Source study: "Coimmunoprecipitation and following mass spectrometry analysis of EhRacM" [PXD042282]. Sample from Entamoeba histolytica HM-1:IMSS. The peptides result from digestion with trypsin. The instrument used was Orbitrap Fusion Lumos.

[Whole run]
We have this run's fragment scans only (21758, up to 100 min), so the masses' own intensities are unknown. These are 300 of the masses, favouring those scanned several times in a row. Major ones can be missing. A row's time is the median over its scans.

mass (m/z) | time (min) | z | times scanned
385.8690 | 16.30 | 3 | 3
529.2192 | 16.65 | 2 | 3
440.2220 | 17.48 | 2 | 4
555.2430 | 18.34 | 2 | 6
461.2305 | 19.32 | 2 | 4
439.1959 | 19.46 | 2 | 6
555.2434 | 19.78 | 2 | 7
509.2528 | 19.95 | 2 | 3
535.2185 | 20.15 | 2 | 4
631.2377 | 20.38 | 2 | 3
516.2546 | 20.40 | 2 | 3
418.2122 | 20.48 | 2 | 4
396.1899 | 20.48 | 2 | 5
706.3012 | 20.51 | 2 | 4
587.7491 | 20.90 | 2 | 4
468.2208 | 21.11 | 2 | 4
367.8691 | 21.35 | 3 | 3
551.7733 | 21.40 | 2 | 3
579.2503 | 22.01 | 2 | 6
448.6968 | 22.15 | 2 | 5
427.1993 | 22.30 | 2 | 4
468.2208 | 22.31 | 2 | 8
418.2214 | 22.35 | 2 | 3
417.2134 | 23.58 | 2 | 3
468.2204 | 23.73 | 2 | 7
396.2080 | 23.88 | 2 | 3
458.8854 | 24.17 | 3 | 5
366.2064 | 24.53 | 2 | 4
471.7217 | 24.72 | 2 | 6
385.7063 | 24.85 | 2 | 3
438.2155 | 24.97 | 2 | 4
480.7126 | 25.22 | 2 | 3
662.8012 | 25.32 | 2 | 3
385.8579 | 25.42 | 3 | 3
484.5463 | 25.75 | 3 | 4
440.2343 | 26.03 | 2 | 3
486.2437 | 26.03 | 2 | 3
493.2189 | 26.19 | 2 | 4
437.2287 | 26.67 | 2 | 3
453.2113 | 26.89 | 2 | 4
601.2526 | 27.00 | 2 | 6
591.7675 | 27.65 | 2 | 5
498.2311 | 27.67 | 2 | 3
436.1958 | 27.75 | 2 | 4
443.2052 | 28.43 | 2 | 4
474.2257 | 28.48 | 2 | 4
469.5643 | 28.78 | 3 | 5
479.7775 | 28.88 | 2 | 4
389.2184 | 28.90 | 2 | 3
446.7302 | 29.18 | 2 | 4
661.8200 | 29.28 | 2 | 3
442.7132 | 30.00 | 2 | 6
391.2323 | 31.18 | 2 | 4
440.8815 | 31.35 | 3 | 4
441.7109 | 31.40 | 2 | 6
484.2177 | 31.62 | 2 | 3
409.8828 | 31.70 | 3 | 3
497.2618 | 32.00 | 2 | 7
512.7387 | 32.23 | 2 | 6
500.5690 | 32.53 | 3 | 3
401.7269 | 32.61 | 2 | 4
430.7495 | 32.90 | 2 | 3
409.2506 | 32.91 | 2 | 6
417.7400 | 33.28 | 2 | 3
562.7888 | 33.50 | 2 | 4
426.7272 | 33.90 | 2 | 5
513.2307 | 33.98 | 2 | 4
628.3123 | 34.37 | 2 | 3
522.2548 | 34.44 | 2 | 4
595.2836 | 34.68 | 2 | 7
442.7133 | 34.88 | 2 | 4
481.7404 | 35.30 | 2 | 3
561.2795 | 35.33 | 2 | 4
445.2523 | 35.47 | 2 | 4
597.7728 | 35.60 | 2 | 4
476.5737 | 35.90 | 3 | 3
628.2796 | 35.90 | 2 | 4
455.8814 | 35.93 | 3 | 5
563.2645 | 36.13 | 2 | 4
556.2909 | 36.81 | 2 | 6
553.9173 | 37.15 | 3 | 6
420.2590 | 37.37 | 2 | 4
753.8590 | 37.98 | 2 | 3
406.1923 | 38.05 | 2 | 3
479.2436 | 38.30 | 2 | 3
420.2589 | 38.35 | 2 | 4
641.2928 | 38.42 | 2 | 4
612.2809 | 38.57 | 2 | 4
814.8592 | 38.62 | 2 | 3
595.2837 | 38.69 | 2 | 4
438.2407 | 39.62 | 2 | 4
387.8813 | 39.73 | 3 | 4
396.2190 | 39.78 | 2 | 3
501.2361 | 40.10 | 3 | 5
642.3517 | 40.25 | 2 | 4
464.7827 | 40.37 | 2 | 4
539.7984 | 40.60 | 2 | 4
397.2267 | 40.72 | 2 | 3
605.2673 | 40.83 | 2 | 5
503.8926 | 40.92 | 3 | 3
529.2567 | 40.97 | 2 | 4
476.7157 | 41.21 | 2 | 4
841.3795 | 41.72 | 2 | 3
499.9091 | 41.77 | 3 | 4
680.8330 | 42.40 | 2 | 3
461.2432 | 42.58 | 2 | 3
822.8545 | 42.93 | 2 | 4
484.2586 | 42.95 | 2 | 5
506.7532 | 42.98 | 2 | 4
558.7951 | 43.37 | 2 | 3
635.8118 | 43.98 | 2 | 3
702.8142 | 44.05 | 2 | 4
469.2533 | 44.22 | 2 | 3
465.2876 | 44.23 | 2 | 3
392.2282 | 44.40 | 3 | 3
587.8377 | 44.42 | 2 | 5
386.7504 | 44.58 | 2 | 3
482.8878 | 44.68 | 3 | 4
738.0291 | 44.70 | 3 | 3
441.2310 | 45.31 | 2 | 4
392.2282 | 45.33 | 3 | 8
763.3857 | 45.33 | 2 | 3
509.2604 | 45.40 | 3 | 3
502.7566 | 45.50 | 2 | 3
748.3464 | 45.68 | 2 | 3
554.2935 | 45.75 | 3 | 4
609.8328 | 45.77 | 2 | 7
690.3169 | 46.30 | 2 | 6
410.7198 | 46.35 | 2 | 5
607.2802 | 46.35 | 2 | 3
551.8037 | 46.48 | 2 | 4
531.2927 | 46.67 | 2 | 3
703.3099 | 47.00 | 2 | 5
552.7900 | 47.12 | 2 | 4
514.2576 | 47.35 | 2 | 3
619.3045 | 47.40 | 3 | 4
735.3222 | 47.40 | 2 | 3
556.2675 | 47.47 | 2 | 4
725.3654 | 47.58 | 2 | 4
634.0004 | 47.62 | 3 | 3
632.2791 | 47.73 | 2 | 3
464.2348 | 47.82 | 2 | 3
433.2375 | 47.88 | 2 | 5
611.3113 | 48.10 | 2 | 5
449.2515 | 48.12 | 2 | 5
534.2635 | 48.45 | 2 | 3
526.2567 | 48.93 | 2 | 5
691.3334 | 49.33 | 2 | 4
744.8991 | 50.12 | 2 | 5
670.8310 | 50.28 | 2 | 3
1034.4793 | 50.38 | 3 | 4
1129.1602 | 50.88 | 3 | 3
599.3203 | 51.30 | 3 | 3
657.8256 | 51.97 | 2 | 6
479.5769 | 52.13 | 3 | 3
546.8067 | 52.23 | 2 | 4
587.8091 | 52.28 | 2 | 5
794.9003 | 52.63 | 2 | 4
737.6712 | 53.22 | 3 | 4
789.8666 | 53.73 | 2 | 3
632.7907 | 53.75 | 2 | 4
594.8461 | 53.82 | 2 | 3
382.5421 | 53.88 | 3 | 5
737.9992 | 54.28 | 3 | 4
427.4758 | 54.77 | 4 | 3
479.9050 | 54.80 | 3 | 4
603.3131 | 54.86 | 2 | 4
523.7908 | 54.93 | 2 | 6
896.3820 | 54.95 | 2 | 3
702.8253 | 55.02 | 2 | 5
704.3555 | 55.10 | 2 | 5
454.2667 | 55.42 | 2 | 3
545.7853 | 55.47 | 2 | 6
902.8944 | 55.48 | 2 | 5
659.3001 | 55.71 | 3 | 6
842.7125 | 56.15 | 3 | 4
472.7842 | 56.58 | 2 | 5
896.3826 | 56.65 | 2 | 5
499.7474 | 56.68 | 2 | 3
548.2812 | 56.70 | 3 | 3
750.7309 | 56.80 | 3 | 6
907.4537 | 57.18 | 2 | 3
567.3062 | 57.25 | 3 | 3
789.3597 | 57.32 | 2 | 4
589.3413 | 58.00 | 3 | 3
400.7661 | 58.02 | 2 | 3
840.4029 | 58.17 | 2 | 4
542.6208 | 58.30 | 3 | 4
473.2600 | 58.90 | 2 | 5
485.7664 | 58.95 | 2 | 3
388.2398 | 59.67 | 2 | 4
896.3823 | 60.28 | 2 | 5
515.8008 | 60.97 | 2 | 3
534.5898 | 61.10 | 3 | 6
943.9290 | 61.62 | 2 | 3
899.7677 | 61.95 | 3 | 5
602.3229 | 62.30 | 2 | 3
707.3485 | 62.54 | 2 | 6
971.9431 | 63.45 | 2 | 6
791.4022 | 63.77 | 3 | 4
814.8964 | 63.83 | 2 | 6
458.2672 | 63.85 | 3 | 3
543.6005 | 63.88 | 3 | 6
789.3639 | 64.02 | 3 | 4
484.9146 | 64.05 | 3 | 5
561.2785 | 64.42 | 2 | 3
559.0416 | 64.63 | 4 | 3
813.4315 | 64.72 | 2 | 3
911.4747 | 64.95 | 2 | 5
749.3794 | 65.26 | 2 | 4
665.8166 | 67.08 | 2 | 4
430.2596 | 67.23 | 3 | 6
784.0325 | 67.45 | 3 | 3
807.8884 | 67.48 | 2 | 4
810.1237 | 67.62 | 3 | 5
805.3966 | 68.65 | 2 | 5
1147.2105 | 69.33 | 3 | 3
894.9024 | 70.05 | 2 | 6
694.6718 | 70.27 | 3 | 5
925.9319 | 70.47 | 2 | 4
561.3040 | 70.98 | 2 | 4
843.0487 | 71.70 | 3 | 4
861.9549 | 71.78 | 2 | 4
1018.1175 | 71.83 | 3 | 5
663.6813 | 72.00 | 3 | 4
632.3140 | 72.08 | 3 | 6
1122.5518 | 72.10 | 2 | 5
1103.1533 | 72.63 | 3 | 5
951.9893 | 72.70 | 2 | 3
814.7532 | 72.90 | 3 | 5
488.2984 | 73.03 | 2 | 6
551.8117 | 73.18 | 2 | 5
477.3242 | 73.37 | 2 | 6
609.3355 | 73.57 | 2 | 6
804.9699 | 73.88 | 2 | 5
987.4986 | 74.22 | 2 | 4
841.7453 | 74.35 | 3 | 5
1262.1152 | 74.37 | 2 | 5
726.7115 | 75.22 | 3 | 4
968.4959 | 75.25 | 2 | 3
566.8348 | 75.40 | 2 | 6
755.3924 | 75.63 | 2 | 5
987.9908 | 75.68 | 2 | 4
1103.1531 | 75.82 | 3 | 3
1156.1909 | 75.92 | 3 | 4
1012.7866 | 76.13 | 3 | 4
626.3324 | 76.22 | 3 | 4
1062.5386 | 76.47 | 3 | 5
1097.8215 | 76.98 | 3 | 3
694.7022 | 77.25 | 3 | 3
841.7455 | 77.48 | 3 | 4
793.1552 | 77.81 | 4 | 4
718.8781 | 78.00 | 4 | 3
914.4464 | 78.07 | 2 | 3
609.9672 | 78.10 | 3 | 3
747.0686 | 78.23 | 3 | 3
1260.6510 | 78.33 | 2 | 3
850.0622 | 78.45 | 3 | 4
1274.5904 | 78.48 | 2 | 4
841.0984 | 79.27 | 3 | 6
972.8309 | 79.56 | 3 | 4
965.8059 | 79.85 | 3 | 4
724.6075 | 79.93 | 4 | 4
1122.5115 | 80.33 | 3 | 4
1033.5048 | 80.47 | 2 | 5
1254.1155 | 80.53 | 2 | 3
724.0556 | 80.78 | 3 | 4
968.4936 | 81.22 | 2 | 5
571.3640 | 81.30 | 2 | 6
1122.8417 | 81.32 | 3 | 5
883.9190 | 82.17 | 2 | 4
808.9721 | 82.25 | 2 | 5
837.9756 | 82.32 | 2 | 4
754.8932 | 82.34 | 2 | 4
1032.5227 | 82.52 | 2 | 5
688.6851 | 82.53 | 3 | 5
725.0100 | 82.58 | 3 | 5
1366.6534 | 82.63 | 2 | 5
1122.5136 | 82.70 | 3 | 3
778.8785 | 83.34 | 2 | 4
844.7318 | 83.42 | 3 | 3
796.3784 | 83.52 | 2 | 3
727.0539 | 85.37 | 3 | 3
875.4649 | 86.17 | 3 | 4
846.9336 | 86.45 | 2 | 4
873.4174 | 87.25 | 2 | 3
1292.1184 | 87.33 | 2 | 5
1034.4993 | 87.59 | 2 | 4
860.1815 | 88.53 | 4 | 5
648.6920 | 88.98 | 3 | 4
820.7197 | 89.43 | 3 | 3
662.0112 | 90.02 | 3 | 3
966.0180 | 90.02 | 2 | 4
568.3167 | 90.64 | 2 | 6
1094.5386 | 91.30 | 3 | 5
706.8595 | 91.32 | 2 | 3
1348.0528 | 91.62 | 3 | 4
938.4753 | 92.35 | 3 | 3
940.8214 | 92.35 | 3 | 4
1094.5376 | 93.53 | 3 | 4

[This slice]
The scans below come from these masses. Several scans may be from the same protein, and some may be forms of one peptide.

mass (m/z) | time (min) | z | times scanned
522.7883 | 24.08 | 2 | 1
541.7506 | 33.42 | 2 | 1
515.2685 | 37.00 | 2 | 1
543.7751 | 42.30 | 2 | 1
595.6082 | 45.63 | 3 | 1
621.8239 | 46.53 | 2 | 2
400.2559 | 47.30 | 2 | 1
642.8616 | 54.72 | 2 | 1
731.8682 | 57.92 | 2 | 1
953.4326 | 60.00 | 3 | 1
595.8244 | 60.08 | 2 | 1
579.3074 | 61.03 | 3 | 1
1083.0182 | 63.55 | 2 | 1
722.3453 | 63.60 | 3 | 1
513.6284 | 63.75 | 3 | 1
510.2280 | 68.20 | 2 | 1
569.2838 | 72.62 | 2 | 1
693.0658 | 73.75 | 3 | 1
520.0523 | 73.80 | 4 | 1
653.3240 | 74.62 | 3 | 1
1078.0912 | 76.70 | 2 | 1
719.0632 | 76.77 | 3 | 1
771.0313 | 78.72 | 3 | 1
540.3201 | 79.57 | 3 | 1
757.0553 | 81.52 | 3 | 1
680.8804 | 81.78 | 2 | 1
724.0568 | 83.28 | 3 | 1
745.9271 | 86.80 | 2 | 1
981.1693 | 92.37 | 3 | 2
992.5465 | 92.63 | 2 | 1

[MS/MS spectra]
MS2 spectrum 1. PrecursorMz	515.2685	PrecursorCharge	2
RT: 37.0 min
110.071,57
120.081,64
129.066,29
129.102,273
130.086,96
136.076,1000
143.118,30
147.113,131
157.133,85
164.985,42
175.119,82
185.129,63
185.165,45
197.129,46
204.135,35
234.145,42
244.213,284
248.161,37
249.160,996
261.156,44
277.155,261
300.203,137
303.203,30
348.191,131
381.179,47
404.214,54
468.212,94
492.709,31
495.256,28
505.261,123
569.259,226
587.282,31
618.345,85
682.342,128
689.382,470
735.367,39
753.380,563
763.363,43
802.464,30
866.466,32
Match: YIAITSM[Oxidation]SK - secure, 99%
Assignments: 147.11: y1, 234.15: y2, 381.18: y3, 468.21: y4, 569.26: y5, 682.34: y6, 753.38: y7, 866.47: y8, 277.16: b2, 348.19: b3, 129.10: y1-H2O, 130.09: y1-NH3, 404.21: y4-CH4SO, 505.26: y5-CH4SO, 618.35: y6-CH4SO, 689.38: y7-CH4SO, 735.37: y7-H2O, 802.46: y8-CH4SO, 249.16: a2, 157.13: internal-IA-CO, 185.13: internal-IA, 136.08: Y immonium

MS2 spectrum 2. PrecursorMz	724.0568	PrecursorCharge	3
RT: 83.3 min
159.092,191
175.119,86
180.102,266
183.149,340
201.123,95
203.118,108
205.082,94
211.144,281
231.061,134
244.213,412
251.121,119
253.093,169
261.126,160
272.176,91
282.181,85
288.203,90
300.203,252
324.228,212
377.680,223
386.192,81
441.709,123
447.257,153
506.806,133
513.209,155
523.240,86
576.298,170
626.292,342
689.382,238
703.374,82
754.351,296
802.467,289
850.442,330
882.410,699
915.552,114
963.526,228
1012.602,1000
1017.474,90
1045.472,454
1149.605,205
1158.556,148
Match: DHPYIQQYIPLLIETAQK - secure, 99%
Assignments: 447.26: y4, 576.30: y5, 689.38: y6, 802.47: y7, 915.55: y8, 1012.60: y9, 506.81: y9^2, 253.09: b2, 513.21: b4, 626.29: b5, 754.35: b6, 377.68: b6^2, 882.41: b7, 441.71: b7^2, 1045.47: b8, 523.24: b8^2, 1158.56: b9, 1017.47: a8, 183.15: internal-IP-CO, 211.14: internal-IP, 324.23: internal-IPL

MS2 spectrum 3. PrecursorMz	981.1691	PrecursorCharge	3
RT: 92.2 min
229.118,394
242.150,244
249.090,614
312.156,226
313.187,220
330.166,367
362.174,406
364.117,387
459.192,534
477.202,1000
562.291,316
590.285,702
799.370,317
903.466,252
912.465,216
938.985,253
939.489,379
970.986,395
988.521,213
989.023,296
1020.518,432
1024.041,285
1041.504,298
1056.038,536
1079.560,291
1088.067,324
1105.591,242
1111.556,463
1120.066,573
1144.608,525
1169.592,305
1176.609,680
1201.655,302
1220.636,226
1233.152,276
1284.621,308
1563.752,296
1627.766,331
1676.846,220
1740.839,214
Match: IDTM[Oxidation]IIQAVSLLDDLDKEINIYSM[Oxidation]R - secure, 99%
Assignments: 799.37: y6, 912.47: y7, 1041.50: y8, 1169.59: y9, 1284.62: y10, 1627.77: y13, 1740.84: y14, 970.99: y16^2, 1020.52: y17^2, 1056.04: y18^2, 1120.07: y19^2, 1176.61: y20^2, 1233.15: y21^2, 229.12: b2, 330.17: b3, 477.20: b4, 590.29: b5, 1201.66: b11, 1676.85: y14-CH4SO, 938.99: y16-CH4SO^2, 988.52: y17-CH4SO^2, 1024.04: y18-CH4SO^2, 1088.07: y19-CH4SO^2, 1111.56: y19-NH3^2, 1144.61: y20-CH4SO^2, 312.16: b3-H2O, 459.19: b4-H2O, 562.29: a5, 242.15: internal-IQ, 249.09: internal-TM[Oxidation], 313.19: internal-IQA, 362.17: internal-TM[Oxidation]I, 364.12: internal-DTM[Oxidation], 939.49: y16-CH4SO^2+i, 989.02: y17-CH4SO^2+i

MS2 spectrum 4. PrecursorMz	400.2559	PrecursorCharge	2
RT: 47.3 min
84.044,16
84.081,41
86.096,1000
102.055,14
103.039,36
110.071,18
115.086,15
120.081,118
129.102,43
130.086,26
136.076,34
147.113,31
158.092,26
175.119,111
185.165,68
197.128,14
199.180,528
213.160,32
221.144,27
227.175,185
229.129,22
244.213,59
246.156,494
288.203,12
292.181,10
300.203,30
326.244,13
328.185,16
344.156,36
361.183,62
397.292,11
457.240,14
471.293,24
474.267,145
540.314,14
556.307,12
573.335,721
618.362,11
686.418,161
Match: IIVIDAR - secure, 99%
Assignments: 175.12: y1, 246.16: y2, 361.18: y3, 474.27: y4, 573.34: y5, 686.42: y6, 227.18: b2, 326.24: b3, 158.09: y1-NH3, 229.13: y2-NH3, 344.16: y3-NH3, 457.24: y4-NH3, 556.31: y5-NH3, 199.18: a2, 185.17: internal-IV-CO, 213.16: internal-IV, 328.19: internal-VID, 86.10: L/I immonium

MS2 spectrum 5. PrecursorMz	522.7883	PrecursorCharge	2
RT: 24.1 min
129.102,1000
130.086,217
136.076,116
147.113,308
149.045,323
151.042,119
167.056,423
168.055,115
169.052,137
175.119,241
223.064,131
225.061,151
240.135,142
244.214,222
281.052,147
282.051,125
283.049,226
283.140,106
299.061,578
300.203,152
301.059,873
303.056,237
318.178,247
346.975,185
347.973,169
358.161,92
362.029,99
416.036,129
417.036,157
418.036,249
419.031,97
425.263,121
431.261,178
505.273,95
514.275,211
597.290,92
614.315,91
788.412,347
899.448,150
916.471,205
Match: KQEDIIGNK - probable, 90%
Assignments: 147.11: y1, 318.18: y3, 431.26: y4, 788.41: y7, 916.47: y8, 614.32: b5, 129.10: y1-H2O, 130.09: y1-NH3, 899.45: y8-NH3, 240.14: b2-NH3, 597.29: b5-NH3, 514.28: precursor-NH3^2, 358.16: internal-EDI

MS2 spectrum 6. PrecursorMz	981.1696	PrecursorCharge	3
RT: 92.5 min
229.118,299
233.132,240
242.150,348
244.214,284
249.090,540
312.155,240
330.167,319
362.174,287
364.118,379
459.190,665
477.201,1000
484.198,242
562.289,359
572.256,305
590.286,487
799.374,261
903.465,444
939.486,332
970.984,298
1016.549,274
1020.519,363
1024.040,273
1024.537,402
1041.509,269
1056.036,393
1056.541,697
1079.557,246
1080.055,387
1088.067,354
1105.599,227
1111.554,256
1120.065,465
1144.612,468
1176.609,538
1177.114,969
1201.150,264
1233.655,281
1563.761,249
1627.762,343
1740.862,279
The same precursor as scan 3 and at about the same time. Recurring here: scan 3's y8, y13, y14, y16^2, y17^2, y18^2, y19^2 and y20^2.
Match: IDTM[Oxidation]IIQAVSLLDDLDKEINIYSM[Oxidation]R - secure, 99%
Assignments: 572.26: y4, 799.37: y6, 1041.51: y8, 1627.76: y13, 1740.86: y14, 970.98: y16^2, 1020.52: y17^2, 1056.04: y18^2, 1120.07: y19^2, 1176.61: y20^2, 229.12: b2, 330.17: b3, 477.20: b4, 590.29: b5, 1105.60: y9-CH4SO, 1563.76: y13-CH4SO, 1024.04: y18-CH4SO^2, 1088.07: y19-CH4SO^2, 1111.55: y19-NH3^2, 1144.61: y20-CH4SO^2, 312.16: b3-H2O, 459.19: b4-H2O, 1177.11: b21-NH3^2, 562.29: a5, 242.15: internal-IQ, 249.09: internal-TM[Oxidation], 362.17: internal-TM[Oxidation]I, 364.12: internal-DTM[Oxidation], 1024.54: y18-CH4SO^2+i, 1056.54: y18^2+i

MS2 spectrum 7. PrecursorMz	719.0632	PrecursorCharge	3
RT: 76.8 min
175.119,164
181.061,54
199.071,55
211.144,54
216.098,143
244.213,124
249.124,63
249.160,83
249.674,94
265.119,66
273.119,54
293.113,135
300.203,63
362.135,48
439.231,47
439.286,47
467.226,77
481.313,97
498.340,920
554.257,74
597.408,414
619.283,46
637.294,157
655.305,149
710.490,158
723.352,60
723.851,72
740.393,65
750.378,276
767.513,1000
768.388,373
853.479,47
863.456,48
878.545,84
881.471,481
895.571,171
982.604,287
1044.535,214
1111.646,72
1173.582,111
Match: SLEHSTILYESQGLVPLLR - secure, 99%
Assignments: 175.12: y1, 498.34: y4, 249.67: y4^2, 597.41: y5, 710.49: y6, 767.51: y7, 895.57: y8, 982.60: y9, 1111.65: y10, 467.23: b4, 554.26: b5, 655.31: b6, 768.39: b7, 881.47: b8, 1044.54: b9, 1173.58: b10, 723.35: b13^2, 481.31: y4-NH3, 878.55: y8-NH3, 637.29: b6-H2O, 750.38: b7-H2O, 863.46: b8-H2O, 439.23: a4, 740.39: a7, 853.48: a8, 211.14: internal-PL, 216.10: internal-SQ, 265.12: internal-YE-CO, 273.12: internal-SQG, 293.11: internal-YE, 723.85: b13^2+i

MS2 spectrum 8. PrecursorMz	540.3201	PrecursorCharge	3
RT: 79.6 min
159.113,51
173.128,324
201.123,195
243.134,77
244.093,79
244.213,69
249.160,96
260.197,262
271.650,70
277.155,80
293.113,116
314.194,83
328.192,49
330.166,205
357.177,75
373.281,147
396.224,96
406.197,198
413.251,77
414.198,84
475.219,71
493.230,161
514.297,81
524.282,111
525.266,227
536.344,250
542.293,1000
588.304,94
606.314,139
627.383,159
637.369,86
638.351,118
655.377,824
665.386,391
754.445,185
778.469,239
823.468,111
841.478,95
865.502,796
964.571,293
Match: KGINEIVSLEYLLK - secure, 99%
Assignments: 260.20: y2, 373.28: y3, 536.34: y4, 665.39: y5, 778.47: y6, 865.50: y7, 964.57: y8, 413.25: b4, 542.29: b5, 271.65: b5^2, 655.38: b6, 328.19: b6^2, 754.45: b7, 841.48: b8, 396.22: b4-NH3, 524.28: b5-H2O, 525.27: b5-NH3, 637.37: b6-H2O, 638.35: b6-NH3, 823.47: b8-H2O, 514.30: a5, 627.38: a6, 173.13: internal-SL-CO, 201.12: internal-SL, 243.13: internal-EI, 244.09: internal-NE, 249.16: internal-YL-CO, 277.16: internal-YL, 293.11: internal-EY, 330.17: internal-SLE, 357.18: internal-INE, 406.20: internal-LEY, 414.20: internal-GINE, 493.23: internal-SLEY

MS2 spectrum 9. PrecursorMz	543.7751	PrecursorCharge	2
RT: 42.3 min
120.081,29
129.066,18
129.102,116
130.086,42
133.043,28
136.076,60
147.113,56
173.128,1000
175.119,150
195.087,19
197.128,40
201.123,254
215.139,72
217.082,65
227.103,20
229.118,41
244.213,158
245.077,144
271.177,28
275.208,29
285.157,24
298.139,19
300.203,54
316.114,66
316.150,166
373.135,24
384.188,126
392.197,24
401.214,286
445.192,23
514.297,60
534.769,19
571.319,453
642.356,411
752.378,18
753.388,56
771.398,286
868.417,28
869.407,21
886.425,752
Match: SLDEAGLPER - secure, 99%
Assignments: 175.12: y1, 401.21: y3, 514.30: y4, 571.32: y5, 642.36: y6, 771.40: y7, 886.43: y8, 201.12: b2, 316.15: b3, 445.19: b4, 384.19: y3-NH3, 753.39: y7-H2O, 868.42: y8-H2O, 869.41: y8-NH3, 298.14: b3-H2O, 173.13: a2, 534.77: precursor-H2O^2, 129.07: internal-AG, 217.08: internal-DE-CO, 227.10: internal-PE, 229.12: internal-LD, 245.08: internal-DE, 316.11: internal-DEA, 373.14: internal-DEAG

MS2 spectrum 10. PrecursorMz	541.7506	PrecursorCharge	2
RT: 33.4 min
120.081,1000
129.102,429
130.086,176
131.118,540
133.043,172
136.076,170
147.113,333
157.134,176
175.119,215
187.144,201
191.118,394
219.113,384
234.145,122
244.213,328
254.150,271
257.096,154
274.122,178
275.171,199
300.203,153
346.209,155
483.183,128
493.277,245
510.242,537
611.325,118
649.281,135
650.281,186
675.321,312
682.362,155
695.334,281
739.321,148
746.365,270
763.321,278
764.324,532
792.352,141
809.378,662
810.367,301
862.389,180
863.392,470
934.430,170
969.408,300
Match: LC[Carbamidomethyl]NSDFAGAK - secure, 99%
Assignments: 147.11: y1, 275.17: y3, 346.21: y4, 493.28: y5, 695.33: y7, 809.38: y8, 969.41: y9, 274.12: b2, 129.10: y1-H2O, 130.09: y1-NH3, 792.35: y8-NH3, 120.08: F immonium, 133.04: C(cam) immonium

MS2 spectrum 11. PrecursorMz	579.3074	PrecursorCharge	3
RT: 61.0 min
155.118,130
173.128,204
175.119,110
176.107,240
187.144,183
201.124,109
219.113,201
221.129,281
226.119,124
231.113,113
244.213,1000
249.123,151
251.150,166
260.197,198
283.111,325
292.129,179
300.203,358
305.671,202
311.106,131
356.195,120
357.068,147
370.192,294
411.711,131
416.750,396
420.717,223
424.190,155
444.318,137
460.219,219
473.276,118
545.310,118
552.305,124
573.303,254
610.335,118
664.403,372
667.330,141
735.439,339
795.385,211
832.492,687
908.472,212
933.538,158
Match: M[Oxidation]YILHETPAGYALIK - secure, 99%
Assignments: 260.20: y2, 187.14: y3^2, 444.32: y4, 664.40: y6, 735.44: y7, 832.49: y8, 416.75: y8^2, 933.54: y9, 311.11: b2, 424.19: b3, 473.28: b4-CH4SO, 610.34: b5-CH4SO, 283.11: a2, 573.30: precursor-H2O^3, 226.12: internal-PAG, 292.13: internal-AGY, 460.22: internal-PAGYA

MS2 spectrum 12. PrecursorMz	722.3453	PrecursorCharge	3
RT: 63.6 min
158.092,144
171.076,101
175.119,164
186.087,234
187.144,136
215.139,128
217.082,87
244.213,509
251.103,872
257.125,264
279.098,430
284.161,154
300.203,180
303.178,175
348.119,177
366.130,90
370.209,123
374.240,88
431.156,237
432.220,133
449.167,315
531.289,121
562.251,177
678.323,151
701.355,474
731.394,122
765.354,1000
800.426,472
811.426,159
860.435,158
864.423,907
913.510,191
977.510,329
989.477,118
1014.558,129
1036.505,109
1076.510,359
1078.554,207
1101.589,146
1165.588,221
Match: NAAIVSM[Oxidation]GSEISEEDLENIK - probable, 90%
Assignments: 374.24: y3, 731.39: y6, 860.44: y7, 989.48: y8, 1076.51: y9, 186.09: b2, 257.13: b3, 370.21: b4, 158.09: a2

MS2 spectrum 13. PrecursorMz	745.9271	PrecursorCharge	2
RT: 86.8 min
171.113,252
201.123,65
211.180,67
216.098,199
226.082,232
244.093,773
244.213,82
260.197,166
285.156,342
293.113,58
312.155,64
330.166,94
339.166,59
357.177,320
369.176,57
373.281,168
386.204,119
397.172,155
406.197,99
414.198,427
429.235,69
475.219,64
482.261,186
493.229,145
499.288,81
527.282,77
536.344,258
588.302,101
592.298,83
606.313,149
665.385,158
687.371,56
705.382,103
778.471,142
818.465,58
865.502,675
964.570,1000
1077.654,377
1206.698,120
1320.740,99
Against scan 8, this peptide measures about 128.10 Da lighter. Shared peaks include scan 8's y2, y3, y4, y5, y6, y7 and y8. Shifted by that mass: scan 8's b4 to 285.16 (b3 here), b5 to 414.20 (b4 here), b6 to 527.28 (b5 here).
Match: GINEIVSLEYLLK - secure, 99%
Assignments: 260.20: y2, 373.28: y3, 536.34: y4, 665.39: y5, 778.47: y6, 865.50: y7, 964.57: y8, 1077.65: y9, 1206.70: y10, 1320.74: y11, 171.11: b2, 285.16: b3, 414.20: b4, 527.28: b5, 397.17: b4-NH3, 386.20: a4, 499.29: a5, 201.12: internal-SL, 216.10: internal-NE-CO, 226.08: internal-NE-H2O, 244.09: internal-NE, 293.11: internal-EY, 312.16: internal-SLE-H2O, 330.17: internal-SLE, 339.17: internal-INE-H2O, 357.18: internal-INE, 406.20: internal-LEY, 429.24: internal-EIVS, 493.23: internal-SLEY

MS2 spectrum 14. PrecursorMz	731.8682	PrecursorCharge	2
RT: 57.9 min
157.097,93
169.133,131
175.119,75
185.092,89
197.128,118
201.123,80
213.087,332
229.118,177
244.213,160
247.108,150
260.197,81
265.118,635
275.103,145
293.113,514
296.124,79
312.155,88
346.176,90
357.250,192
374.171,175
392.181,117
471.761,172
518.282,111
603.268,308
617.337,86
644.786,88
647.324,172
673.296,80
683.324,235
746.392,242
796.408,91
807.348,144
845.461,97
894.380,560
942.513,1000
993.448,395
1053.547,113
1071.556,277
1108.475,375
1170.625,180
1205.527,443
Match: EYVEPVVEEEIK - secure, 99%
Assignments: 260.20: y2, 518.28: y4, 647.32: y5, 746.39: y6, 845.46: y7, 942.51: y8, 471.76: y8^2, 1071.56: y9, 1170.63: y10, 293.11: b2, 392.18: b3, 1053.55: y9-H2O, 275.10: b2-H2O, 374.17: b3-H2O, 265.12: a2, 169.13: internal-PV-CO, 197.13: internal-PV, 201.12: internal-VE-CO, 229.12: internal-VE, 683.32: internal-PVVEEE

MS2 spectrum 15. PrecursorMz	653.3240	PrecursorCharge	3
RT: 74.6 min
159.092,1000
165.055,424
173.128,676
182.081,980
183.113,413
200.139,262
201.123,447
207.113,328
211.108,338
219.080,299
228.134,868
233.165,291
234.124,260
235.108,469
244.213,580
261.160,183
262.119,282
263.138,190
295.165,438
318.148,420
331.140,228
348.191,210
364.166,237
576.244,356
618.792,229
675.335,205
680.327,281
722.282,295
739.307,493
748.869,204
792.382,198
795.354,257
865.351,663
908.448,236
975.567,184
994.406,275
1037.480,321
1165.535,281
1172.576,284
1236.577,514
Match: INFSFLAQELDM[Oxidation]KEEK - secure, 99%
Assignments: 680.33: y5, 795.35: y6, 1037.48: y8, 1165.54: y9, 1236.58: y10, 618.79: y10^2, 675.34: y11^2, 748.87: y12^2, 792.38: y13^2, 228.13: b2, 1172.58: y10-CH4SO, 211.11: b2-NH3, 200.14: a2, 348.19: internal-SFL

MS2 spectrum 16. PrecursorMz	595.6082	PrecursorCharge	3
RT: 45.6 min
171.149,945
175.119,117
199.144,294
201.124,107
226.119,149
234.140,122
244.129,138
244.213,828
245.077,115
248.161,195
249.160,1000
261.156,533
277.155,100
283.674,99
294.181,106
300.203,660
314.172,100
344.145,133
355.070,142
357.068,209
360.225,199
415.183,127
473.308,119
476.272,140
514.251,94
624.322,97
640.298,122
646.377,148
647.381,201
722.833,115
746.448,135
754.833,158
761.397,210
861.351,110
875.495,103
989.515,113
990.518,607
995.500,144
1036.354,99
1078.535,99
Match: YINDHM[Oxidation]AYC[Carbamidomethyl]QLVNK - secure, 99%
Assignments: 261.16: y2, 360.23: y3, 473.31: y4, 761.40: y6, 995.50: y8, 640.30: y10^2, 754.83: y12^2, 277.16: b2, 861.35: b7, 244.13: y2-NH3, 1078.54: y9-CH4SO, 722.83: y12-CH4SO^2, 249.16: a2
Likely interfering peptide: VVDEVAVVETK (2+), giving 199.14: b2, 248.16: y2, 314.17: b3, 476.27: y4, 646.38: y6, 989.52: y9

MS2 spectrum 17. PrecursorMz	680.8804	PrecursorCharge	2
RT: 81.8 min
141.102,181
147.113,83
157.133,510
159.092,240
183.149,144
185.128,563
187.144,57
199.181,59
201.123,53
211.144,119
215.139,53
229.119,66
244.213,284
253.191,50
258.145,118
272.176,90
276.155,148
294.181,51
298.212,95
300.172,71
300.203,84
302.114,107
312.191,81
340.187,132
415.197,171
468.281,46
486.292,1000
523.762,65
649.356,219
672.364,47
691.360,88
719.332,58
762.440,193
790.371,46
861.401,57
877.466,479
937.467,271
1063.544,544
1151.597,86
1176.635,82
Match: ALIWDLYPIEK - secure, 99%
Assignments: 147.11: y1, 276.16: y2, 486.29: y4, 649.36: y5, 762.44: y6, 877.47: y7, 1063.54: y8, 1176.64: y9, 185.13: b2, 298.21: b3, 258.15: y2-H2O, 468.28: y4-H2O, 523.76: y8-NH3^2, 157.13: a2, 672.36: precursor-NH3^2, 183.15: internal-PI-CO, 201.12: internal-DL-CO, 211.14: internal-PI, 229.12: internal-DL, 272.18: internal-IW-CO, 300.17: internal-IW, 302.11: internal-WD, 340.19: internal-PIE, 415.20: internal-IWD, 159.09: W immonium

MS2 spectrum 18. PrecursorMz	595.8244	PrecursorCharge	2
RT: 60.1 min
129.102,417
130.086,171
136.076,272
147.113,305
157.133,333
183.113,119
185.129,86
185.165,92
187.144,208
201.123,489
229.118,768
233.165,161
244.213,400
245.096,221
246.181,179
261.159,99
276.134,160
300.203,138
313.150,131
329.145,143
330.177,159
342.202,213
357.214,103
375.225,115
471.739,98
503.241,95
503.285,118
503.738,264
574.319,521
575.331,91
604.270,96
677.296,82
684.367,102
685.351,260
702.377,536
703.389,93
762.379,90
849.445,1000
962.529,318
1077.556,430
Match: IDIFQAQEVK - secure, 99%
Assignments: 147.11: y1, 246.18: y2, 375.23: y3, 503.29: y4, 574.32: y5, 702.38: y6, 849.45: y7, 962.53: y8, 1077.56: y9, 229.12: b2, 342.20: b3, 129.10: y1-H2O, 130.09: y1-NH3, 357.21: y3-H2O, 684.37: y6-H2O, 685.35: y6-NH3, 201.12: a2, 233.17: internal-IF-CO, 261.16: internal-IF, 276.13: internal-FQ, 329.15: internal-AQE

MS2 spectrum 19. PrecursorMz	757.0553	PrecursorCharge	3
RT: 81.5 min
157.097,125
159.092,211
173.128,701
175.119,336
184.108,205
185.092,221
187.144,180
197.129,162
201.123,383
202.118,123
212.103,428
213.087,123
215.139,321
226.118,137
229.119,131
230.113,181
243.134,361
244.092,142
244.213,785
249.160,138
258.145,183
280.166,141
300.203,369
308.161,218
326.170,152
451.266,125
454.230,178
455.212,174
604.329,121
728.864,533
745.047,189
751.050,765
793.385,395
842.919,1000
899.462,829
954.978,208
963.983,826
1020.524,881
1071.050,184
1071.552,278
Match: QTIEIVEYREELWEYLR - secure, 99%
Assignments: 175.12: y1, 451.27: y3, 728.86: y10^2, 793.39: y11^2, 842.92: y12^2, 899.46: y13^2, 963.98: y14^2, 1020.52: y15^2, 1071.05: y16^2, 230.11: b2, 954.98: y14-H2O^2, 212.10: b2-H2O, 213.09: b2-NH3, 326.17: b3-NH3, 454.23: b4-H2O, 455.21: b4-NH3, 202.12: a2, 751.05: precursor-H2O^3, 187.14: internal-TI-CO, 197.13: internal-TI-H2O, 201.12: internal-VE-CO, 215.14: internal-TI, 229.12: internal-VE, 243.13: internal-IE, 159.09: W immonium, 1071.55: y16^2+i

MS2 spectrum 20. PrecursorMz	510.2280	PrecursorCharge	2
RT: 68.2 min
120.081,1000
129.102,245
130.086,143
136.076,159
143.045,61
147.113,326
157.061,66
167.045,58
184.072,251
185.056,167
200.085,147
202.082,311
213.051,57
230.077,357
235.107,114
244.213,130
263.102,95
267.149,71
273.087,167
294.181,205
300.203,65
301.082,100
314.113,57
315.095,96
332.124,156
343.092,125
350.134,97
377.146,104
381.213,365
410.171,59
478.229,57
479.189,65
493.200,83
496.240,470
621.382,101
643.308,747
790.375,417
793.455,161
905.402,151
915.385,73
Match: NDFFDSFK - secure, 99%
Assignments: 147.11: y1, 294.18: y2, 381.21: y3, 496.24: y4, 643.31: y5, 790.38: y6, 905.40: y7, 230.08: b2, 377.15: b3, 129.10: y1-H2O, 130.09: y1-NH3, 478.23: y4-H2O, 213.05: b2-NH3, 202.08: a2, 235.11: internal-SF, 263.10: internal-DF, 332.12: internal-FDS-H2O, 350.13: internal-FDS, 410.17: internal-DFF, 120.08: F immonium

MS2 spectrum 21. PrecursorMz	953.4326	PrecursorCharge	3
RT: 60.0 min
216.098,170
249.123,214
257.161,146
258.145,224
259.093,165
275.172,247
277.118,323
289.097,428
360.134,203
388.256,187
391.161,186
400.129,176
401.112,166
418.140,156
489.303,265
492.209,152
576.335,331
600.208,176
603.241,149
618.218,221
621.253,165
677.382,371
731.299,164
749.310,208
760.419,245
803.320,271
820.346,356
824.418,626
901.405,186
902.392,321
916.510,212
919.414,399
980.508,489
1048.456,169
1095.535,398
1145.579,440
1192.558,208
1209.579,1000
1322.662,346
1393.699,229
Match: FENTEQAVEEC[Carbamidomethyl]QAINDGVM[Oxidation]TSTLQK - secure, 99%
Assignments: 275.17: y2, 388.26: y3, 489.30: y4, 576.34: y5, 677.38: y6, 824.42: y7, 980.51: y9, 1095.54: y10, 1209.58: y11, 1322.66: y12, 1393.70: y13, 277.12: b2, 391.16: b3, 492.21: b4, 621.25: b5, 749.31: b6, 820.35: b7, 919.41: b8, 1048.46: b9, 257.16: y2-H2O, 258.15: y2-NH3, 760.42: y7-CH4SO, 916.51: y9-CH4SO, 1145.58: y11-CH4SO, 1192.56: y11-NH3, 603.24: b5-H2O, 731.30: b6-H2O, 803.32: b7-NH3, 901.41: b8-H2O, 902.39: b8-NH3, 249.12: a2, 216.10: internal-NT, 259.09: internal-EE, 289.10: internal-C[Carbamidomethyl]Q, 360.13: internal-C[Carbamidomethyl]QA, 400.13: internal-EC[Carbamidomethyl]Q-H2O, 418.14: internal-EC[Carbamidomethyl]Q

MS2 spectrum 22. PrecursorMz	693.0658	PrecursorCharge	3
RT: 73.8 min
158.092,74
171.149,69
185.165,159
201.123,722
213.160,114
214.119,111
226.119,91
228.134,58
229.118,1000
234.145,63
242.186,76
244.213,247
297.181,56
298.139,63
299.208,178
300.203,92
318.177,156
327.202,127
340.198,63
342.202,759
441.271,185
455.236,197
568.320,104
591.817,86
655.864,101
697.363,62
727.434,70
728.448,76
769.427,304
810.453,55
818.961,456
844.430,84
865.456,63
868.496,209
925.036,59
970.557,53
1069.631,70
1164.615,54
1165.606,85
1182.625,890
Match: DLLVVGGLKPQLFEIHGNK - secure, 99%
Assignments: 318.18: y3, 455.24: y4, 568.32: y5, 697.36: y6, 844.43: y7, 1182.63: y10, 591.82: y10^2, 655.86: y11^2, 769.43: y14^2, 818.96: y15^2, 868.50: y16^2, 925.04: y17^2, 229.12: b2, 342.20: b3, 441.27: b4, 1164.62: y10-H2O, 1165.61: y10-NH3, 810.45: y15-NH3^2, 201.12: a2, 185.17: internal-LV-CO, 213.16: internal-LV, 214.12: internal-VGG, 226.12: internal-PQ, 228.13: internal-GGL, 242.19: internal-LK, 299.21: internal-GLK, 327.20: internal-VGGL

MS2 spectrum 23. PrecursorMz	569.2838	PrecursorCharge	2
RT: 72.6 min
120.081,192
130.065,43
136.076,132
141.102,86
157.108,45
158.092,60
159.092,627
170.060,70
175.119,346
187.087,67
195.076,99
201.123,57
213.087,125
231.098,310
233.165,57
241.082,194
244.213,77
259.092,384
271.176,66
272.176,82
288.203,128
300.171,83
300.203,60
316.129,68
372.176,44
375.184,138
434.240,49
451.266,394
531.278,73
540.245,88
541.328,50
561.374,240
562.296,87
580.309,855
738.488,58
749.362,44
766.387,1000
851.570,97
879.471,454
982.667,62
Match: EELWEYLR - secure, 99%
Assignments: 175.12: y1, 288.20: y2, 451.27: y3, 580.31: y4, 766.39: y5, 879.47: y6, 259.09: b2, 372.18: b3, 157.11: y1-H2O, 158.09: y1-NH3, 271.18: y2-NH3, 434.24: y3-NH3, 562.30: y4-H2O, 749.36: y5-NH3, 375.18: y5-NH3^2, 241.08: b2-H2O, 540.25: b4-H2O, 231.10: a2, 272.18: internal-LW-CO, 300.17: internal-LW, 316.13: internal-WE, 136.08: Y immonium, 159.09: W immonium

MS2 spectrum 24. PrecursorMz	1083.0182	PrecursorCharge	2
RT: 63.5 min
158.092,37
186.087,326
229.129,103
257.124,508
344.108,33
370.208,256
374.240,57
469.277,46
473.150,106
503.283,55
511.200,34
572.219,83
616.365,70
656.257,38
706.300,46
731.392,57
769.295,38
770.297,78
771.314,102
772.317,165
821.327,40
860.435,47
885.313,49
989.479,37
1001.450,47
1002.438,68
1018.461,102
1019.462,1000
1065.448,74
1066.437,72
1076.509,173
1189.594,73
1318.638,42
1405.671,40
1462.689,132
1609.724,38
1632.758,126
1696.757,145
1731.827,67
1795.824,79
The same neutral mass as scan 12, in a different charge state and at about the same time. Shared peaks include that scan's b2, b3, b4, y3, y6, y7, y8 and y9.
Match: NAAIVSM[Oxidation]GSEISEEDLENIK - secure, 99%
Assignments: 374.24: y3, 503.28: y4, 616.37: y5, 731.39: y6, 860.44: y7, 989.48: y8, 1076.51: y9, 1189.59: y10, 1318.64: y11, 1405.67: y12, 1462.69: y13, 1609.72: y14, 1696.76: y15, 1795.82: y16, 186.09: b2, 257.12: b3, 370.21: b4, 469.28: b5, 1632.76: y15-CH4SO, 1731.83: y16-CH4SO, 158.09: a2, 229.13: a3

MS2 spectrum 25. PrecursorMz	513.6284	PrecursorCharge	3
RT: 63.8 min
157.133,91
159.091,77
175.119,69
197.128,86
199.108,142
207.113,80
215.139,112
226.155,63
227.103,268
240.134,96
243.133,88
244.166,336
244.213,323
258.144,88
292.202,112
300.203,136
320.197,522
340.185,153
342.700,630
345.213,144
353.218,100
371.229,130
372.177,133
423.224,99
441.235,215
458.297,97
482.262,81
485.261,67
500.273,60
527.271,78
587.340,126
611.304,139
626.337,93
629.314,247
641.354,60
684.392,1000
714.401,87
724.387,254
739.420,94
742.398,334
Match: EKIEEIIPEITPK - secure, 99%
Assignments: 244.17: y2, 345.21: y3, 458.30: y4, 587.34: y5, 684.39: y6, 342.70: y6^2, 258.14: b2, 371.23: b3, 500.27: b4, 629.31: b5, 742.40: b6, 226.16: y2-H2O, 240.13: b2-H2O, 353.22: b3-H2O, 482.26: b4-H2O, 611.30: b5-H2O, 724.39: b6-H2O, 714.40: a6, 197.13: internal-IT-H2O, 199.11: internal-TP, 215.14: internal-IT, 227.10: internal-PE, 243.13: internal-IE, 340.19: internal-IPE, 372.18: internal-IEE, 441.24: internal-PEIT, 485.26: internal-IEEI

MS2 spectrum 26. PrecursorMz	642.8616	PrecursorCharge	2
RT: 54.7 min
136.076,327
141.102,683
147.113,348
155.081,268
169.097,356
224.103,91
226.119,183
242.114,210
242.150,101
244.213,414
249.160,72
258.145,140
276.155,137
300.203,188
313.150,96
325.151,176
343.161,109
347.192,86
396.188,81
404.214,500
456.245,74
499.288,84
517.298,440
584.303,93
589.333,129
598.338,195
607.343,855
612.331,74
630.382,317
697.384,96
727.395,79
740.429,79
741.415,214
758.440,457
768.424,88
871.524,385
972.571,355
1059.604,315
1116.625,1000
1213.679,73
Match: APGSTIQILGAEK - secure, 99%
Assignments: 147.11: y1, 276.16: y2, 347.19: y3, 404.21: y4, 517.30: y5, 630.38: y6, 758.44: y7, 871.52: y8, 972.57: y9, 1059.60: y10, 1116.63: y11, 1213.68: y12, 607.34: y12^2, 169.10: b2, 226.12: b3, 313.15: b4, 768.42: b8, 258.15: y2-H2O, 499.29: y5-H2O, 740.43: y7-H2O, 741.42: y7-NH3, 598.34: y12-H2O^2, 396.19: b5-H2O, 141.10: a2, 155.08: internal-PG, 224.10: internal-PGS-H2O, 242.11: internal-PGS, 242.15: internal-IQ, 343.16: internal-PGST, 456.25: internal-PGSTI, 584.30: internal-PGSTIQ

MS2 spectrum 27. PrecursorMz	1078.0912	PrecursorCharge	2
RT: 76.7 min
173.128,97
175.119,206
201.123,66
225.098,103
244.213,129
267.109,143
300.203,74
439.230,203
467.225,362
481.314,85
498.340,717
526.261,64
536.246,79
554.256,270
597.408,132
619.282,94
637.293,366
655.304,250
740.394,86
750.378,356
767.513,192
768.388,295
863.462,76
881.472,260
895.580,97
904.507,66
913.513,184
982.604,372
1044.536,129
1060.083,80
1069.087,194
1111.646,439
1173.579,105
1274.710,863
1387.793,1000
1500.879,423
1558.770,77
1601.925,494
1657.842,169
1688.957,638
Same neutral mass as scan 7, in a different charge state and at about the same time. Recurring here: that scan's b10, y1, y4, y5, y7, y8, y9 and y10.
Match: SLEHSTILYESQGLVPLLR - secure, 99%
Assignments: 175.12: y1, 498.34: y4, 597.41: y5, 767.51: y7, 895.58: y8, 982.60: y9, 1111.65: y10, 1274.71: y11, 1387.79: y12, 1500.88: y13, 1601.93: y14, 1688.96: y15, 913.51: y16^2, 201.12: b2, 467.23: b4, 554.26: b5, 655.30: b6, 768.39: b7, 881.47: b8, 1044.54: b9, 1173.58: b10, 1558.77: b14, 1657.84: b15, 481.31: y4-NH3, 904.51: y16-H2O^2, 536.25: b5-H2O, 637.29: b6-H2O, 750.38: b7-H2O, 863.46: b8-H2O, 173.13: a2, 439.23: a4, 526.26: a5, 740.39: a7, 1069.09: precursor-H2O^2, 225.10: internal-HS, 267.11: internal-EH

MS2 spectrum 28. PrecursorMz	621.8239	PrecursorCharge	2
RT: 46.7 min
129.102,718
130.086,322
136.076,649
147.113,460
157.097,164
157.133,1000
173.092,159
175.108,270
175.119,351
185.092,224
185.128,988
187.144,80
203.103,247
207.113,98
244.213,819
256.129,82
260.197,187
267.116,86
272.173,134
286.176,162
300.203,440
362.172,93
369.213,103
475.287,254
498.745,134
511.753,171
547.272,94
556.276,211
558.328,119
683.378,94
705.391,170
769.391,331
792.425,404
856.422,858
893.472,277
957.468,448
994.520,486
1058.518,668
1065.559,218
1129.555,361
Match: IATTSFM[Oxidation]SQIK - secure, 99%
Assignments: 147.11: y1, 260.20: y2, 475.29: y4, 769.39: y6, 856.42: y7, 957.47: y8, 1058.52: y9, 1129.56: y10, 185.13: b2, 286.18: b3, 129.10: y1-H2O, 130.09: y1-NH3, 558.33: y5-CH4SO, 705.39: y6-CH4SO, 792.43: y7-CH4SO, 893.47: y8-CH4SO, 994.52: y9-CH4SO, 1065.56: y10-CH4SO, 556.28: y10-H2O^2, 369.21: b4-H2O, 157.13: a2, 173.09: internal-AT, 175.11: internal-TT-CO, 185.09: internal-TT-H2O, 203.10: internal-TT

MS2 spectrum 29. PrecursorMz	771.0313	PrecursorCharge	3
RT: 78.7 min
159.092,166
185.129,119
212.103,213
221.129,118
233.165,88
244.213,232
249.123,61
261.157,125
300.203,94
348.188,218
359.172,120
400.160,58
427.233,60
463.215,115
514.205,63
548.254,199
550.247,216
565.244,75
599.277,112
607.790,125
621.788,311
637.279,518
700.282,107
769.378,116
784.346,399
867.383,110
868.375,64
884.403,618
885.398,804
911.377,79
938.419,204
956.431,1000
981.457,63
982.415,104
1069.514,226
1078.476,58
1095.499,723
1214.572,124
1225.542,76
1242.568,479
Match: LAWNHFDPNFIATFSSDSNK - secure, 99%
Assignments: 261.16: y2, 348.19: y3, 463.22: y4, 550.25: y5, 637.28: y6, 784.35: y7, 885.40: y8, 956.43: y9, 1069.51: y10, 185.13: b2, 769.38: b6, 884.40: b7, 981.46: b8, 1095.50: b9, 548.25: b9^2, 1242.57: b10, 621.79: b10^2, 868.38: y8-NH3, 938.42: y9-H2O, 867.38: b7-NH3, 1078.48: b9-NH3, 1225.54: b10-NH3, 1214.57: a10, 212.10: internal-PN, 221.13: internal-TF-CO, 249.12: internal-TF, 359.17: internal-PNF, 400.16: internal-HFD, 514.21: internal-NHFD, 159.09: W immonium

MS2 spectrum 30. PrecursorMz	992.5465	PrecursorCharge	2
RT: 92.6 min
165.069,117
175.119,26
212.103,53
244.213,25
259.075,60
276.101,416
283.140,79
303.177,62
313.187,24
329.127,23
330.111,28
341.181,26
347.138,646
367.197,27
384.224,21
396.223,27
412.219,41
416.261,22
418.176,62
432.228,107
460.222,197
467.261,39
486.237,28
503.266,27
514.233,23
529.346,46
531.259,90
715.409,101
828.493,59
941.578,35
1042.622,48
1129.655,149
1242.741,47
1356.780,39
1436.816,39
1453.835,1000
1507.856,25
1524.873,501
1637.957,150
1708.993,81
Match: M[Oxidation]QAIAPNLSTLLGELIGAR - secure, 99%
Assignments: 175.12: y1, 303.18: y3, 416.26: y4, 529.35: y5, 715.41: y7, 828.49: y8, 941.58: y9, 1042.62: y10, 1129.66: y11, 1242.74: y12, 1356.78: y13, 1453.84: y14, 1524.87: y15, 1637.96: y16, 1708.99: y17, 276.10: b2, 347.14: b3, 460.22: b4, 531.26: b5, 1436.82: y14-NH3, 1507.86: y15-NH3, 212.10: b2-CH4SO, 259.08: b2-NH3, 283.14: b3-CH4SO, 329.13: b3-H2O, 330.11: b3-NH3, 396.22: b4-CH4SO, 467.26: b5-CH4SO, 514.23: b5-NH3, 432.23: a4, 503.27: a5, 313.19: internal-QAI, 384.22: internal-QAIA, 412.22: internal-PNLS

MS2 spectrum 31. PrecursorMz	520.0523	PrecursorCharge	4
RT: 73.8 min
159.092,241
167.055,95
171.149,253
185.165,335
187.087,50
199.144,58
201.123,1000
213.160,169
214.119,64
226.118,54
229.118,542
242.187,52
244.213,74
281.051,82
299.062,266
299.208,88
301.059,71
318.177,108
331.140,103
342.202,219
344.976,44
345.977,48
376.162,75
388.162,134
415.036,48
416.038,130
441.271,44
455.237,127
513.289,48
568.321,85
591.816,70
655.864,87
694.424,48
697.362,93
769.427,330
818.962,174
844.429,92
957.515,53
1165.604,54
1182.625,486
The same neutral mass as scan 22, at another charge and at about the same time. Recurring here: scan 22's y5, y6, y7, y10, y10^2, y11^2, y14^2 and y15^2.
Match: DLLVVGGLKPQLFEIHGNK - secure, 99%
Assignments: 318.18: y3, 455.24: y4, 568.32: y5, 697.36: y6, 844.43: y7, 957.52: y8, 1182.63: y10, 591.82: y10^2, 655.86: y11^2, 769.43: y14^2, 513.29: y14^3, 818.96: y15^2, 229.12: b2, 342.20: b3, 441.27: b4, 1165.60: y10-NH3, 201.12: a2, 171.15: internal-VV-CO, 185.17: internal-LV-CO, 199.14: internal-VV, 213.16: internal-LV, 214.12: internal-VGG, 226.12: internal-PQ, 242.19: internal-LK, 299.21: internal-GLK

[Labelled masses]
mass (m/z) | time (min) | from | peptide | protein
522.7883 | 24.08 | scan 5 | KQEDIIGNK | SnoRNA binding protein, putative (C4MAW3)
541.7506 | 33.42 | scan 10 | LC[Carbamidomethyl]NSDFAGAK | PCI domain containing protein (C4LZL4)
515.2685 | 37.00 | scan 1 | YIAITSM[Oxidation]SK | PCI domain containing protein (C4LZL4)
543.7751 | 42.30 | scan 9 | SLDEAGLPER | PCI domain containing protein (C4LZL4)
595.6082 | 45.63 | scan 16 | YINDHM[Oxidation]AYC[Carbamidomethyl]QLVNK | SnoRNA binding protein, putative (C4MAW3)
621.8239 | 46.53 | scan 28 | IATTSFM[Oxidation]SQIK | WD repeat protein (C4LZR0)
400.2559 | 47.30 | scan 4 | IIVIDAR | WD repeat protein (C4LZR0)
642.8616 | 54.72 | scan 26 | APGSTIQILGAEK | SnoRNA binding protein, putative (C4MAW3)
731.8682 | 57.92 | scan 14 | EYVEPVVEEEIK | SnoRNA binding protein, putative (C4MAW3)
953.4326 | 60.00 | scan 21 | FENTEQAVEEC[Carbamidomethyl]QAINDGVM[Oxidation]TSTLQK | SnoRNA binding protein, putative (C4MAW3)
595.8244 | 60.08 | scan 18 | IDIFQAQEVK | PCI domain containing protein (C4LZL4)
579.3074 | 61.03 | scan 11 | M[Oxidation]YILHETPAGYALIK | SnoRNA binding protein, putative (C4MAW3)
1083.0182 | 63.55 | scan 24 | NAAIVSM[Oxidation]GSEISEEDLENIK | SnoRNA binding protein, putative (C4MAW3)
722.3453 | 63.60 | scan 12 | NAAIVSM[Oxidation]GSEISEEDLENIK | SnoRNA binding protein, putative (C4MAW3)
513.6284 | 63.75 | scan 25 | EKIEEIIPEITPK | SnoRNA binding protein, putative (C4MAW3)
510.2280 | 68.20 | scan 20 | NDFFDSFK | PCI domain containing protein (C4LZL4)
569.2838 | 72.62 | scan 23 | EELWEYLR | SnoRNA binding protein, putative (C4MAW3)
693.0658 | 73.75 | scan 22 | DLLVVGGLKPQLFEIHGNK | WD repeat protein (C4LZR0)
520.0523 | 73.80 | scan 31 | DLLVVGGLKPQLFEIHGNK | WD repeat protein (C4LZR0)
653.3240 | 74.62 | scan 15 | INFSFLAQELDM[Oxidation]KEEK | PCI domain containing protein (C4LZL4)
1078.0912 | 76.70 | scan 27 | SLEHSTILYESQGLVPLLR | WD repeat protein (C4LZR0)
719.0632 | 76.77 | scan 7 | SLEHSTILYESQGLVPLLR | WD repeat protein (C4LZR0)
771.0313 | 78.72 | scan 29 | LAWNHFDPNFIATFSSDSNK | WD repeat protein (C4LZR0)
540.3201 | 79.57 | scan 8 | KGINEIVSLEYLLK | SnoRNA binding protein, putative (C4MAW3)
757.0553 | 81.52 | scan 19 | QTIEIVEYREELWEYLR | SnoRNA binding protein, putative (C4MAW3)
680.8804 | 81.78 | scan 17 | ALIWDLYPIEK | WD repeat protein (C4LZR0)
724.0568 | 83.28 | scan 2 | DHPYIQQYIPLLIETAQK | PCI domain containing protein (C4LZL4)
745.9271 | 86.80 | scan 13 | GINEIVSLEYLLK | SnoRNA binding protein, putative (C4MAW3)
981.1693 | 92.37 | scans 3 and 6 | IDTM[Oxidation]IIQAVSLLDDLDKEINIYSM[Oxidation]R | SnoRNA binding protein, putative (C4MAW3)
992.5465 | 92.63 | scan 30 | M[Oxidation]QAIAPNLSTLLGELIGAR | SnoRNA binding protein, putative (C4MAW3)

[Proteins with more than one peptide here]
- Scans 1, 2, 9, 10, 15, 18 and 20: 7 peptides of PCI domain containing protein (EHI_174890, C4LZL4). These scans cover residues 237-264, 282-291, 330-347, 360-375 and 413-421 of its 429 residues.
- Scans 3, 5, 6, 8, 11, 12, 13, 14, 16, 19, 21, 23, 24, 25, 26 and 30: 14 peptides of SnoRNA binding protein, putative (EHI_183900, C4MAW3). These scans cover residues 1-15, 37-75, 123-135, 160-184, 199-212, 226-257, 262-278, 281-299, 313-325 and 419-427 of its 503 residues.
- Scans 4, 7, 17, 22, 27, 28, 29 and 31: 6 peptides of WD repeat protein (EHI_038880, C4LZR0). These scans cover residues 30-40, 82-100, 188-233 and 271-281 of its 322 residues.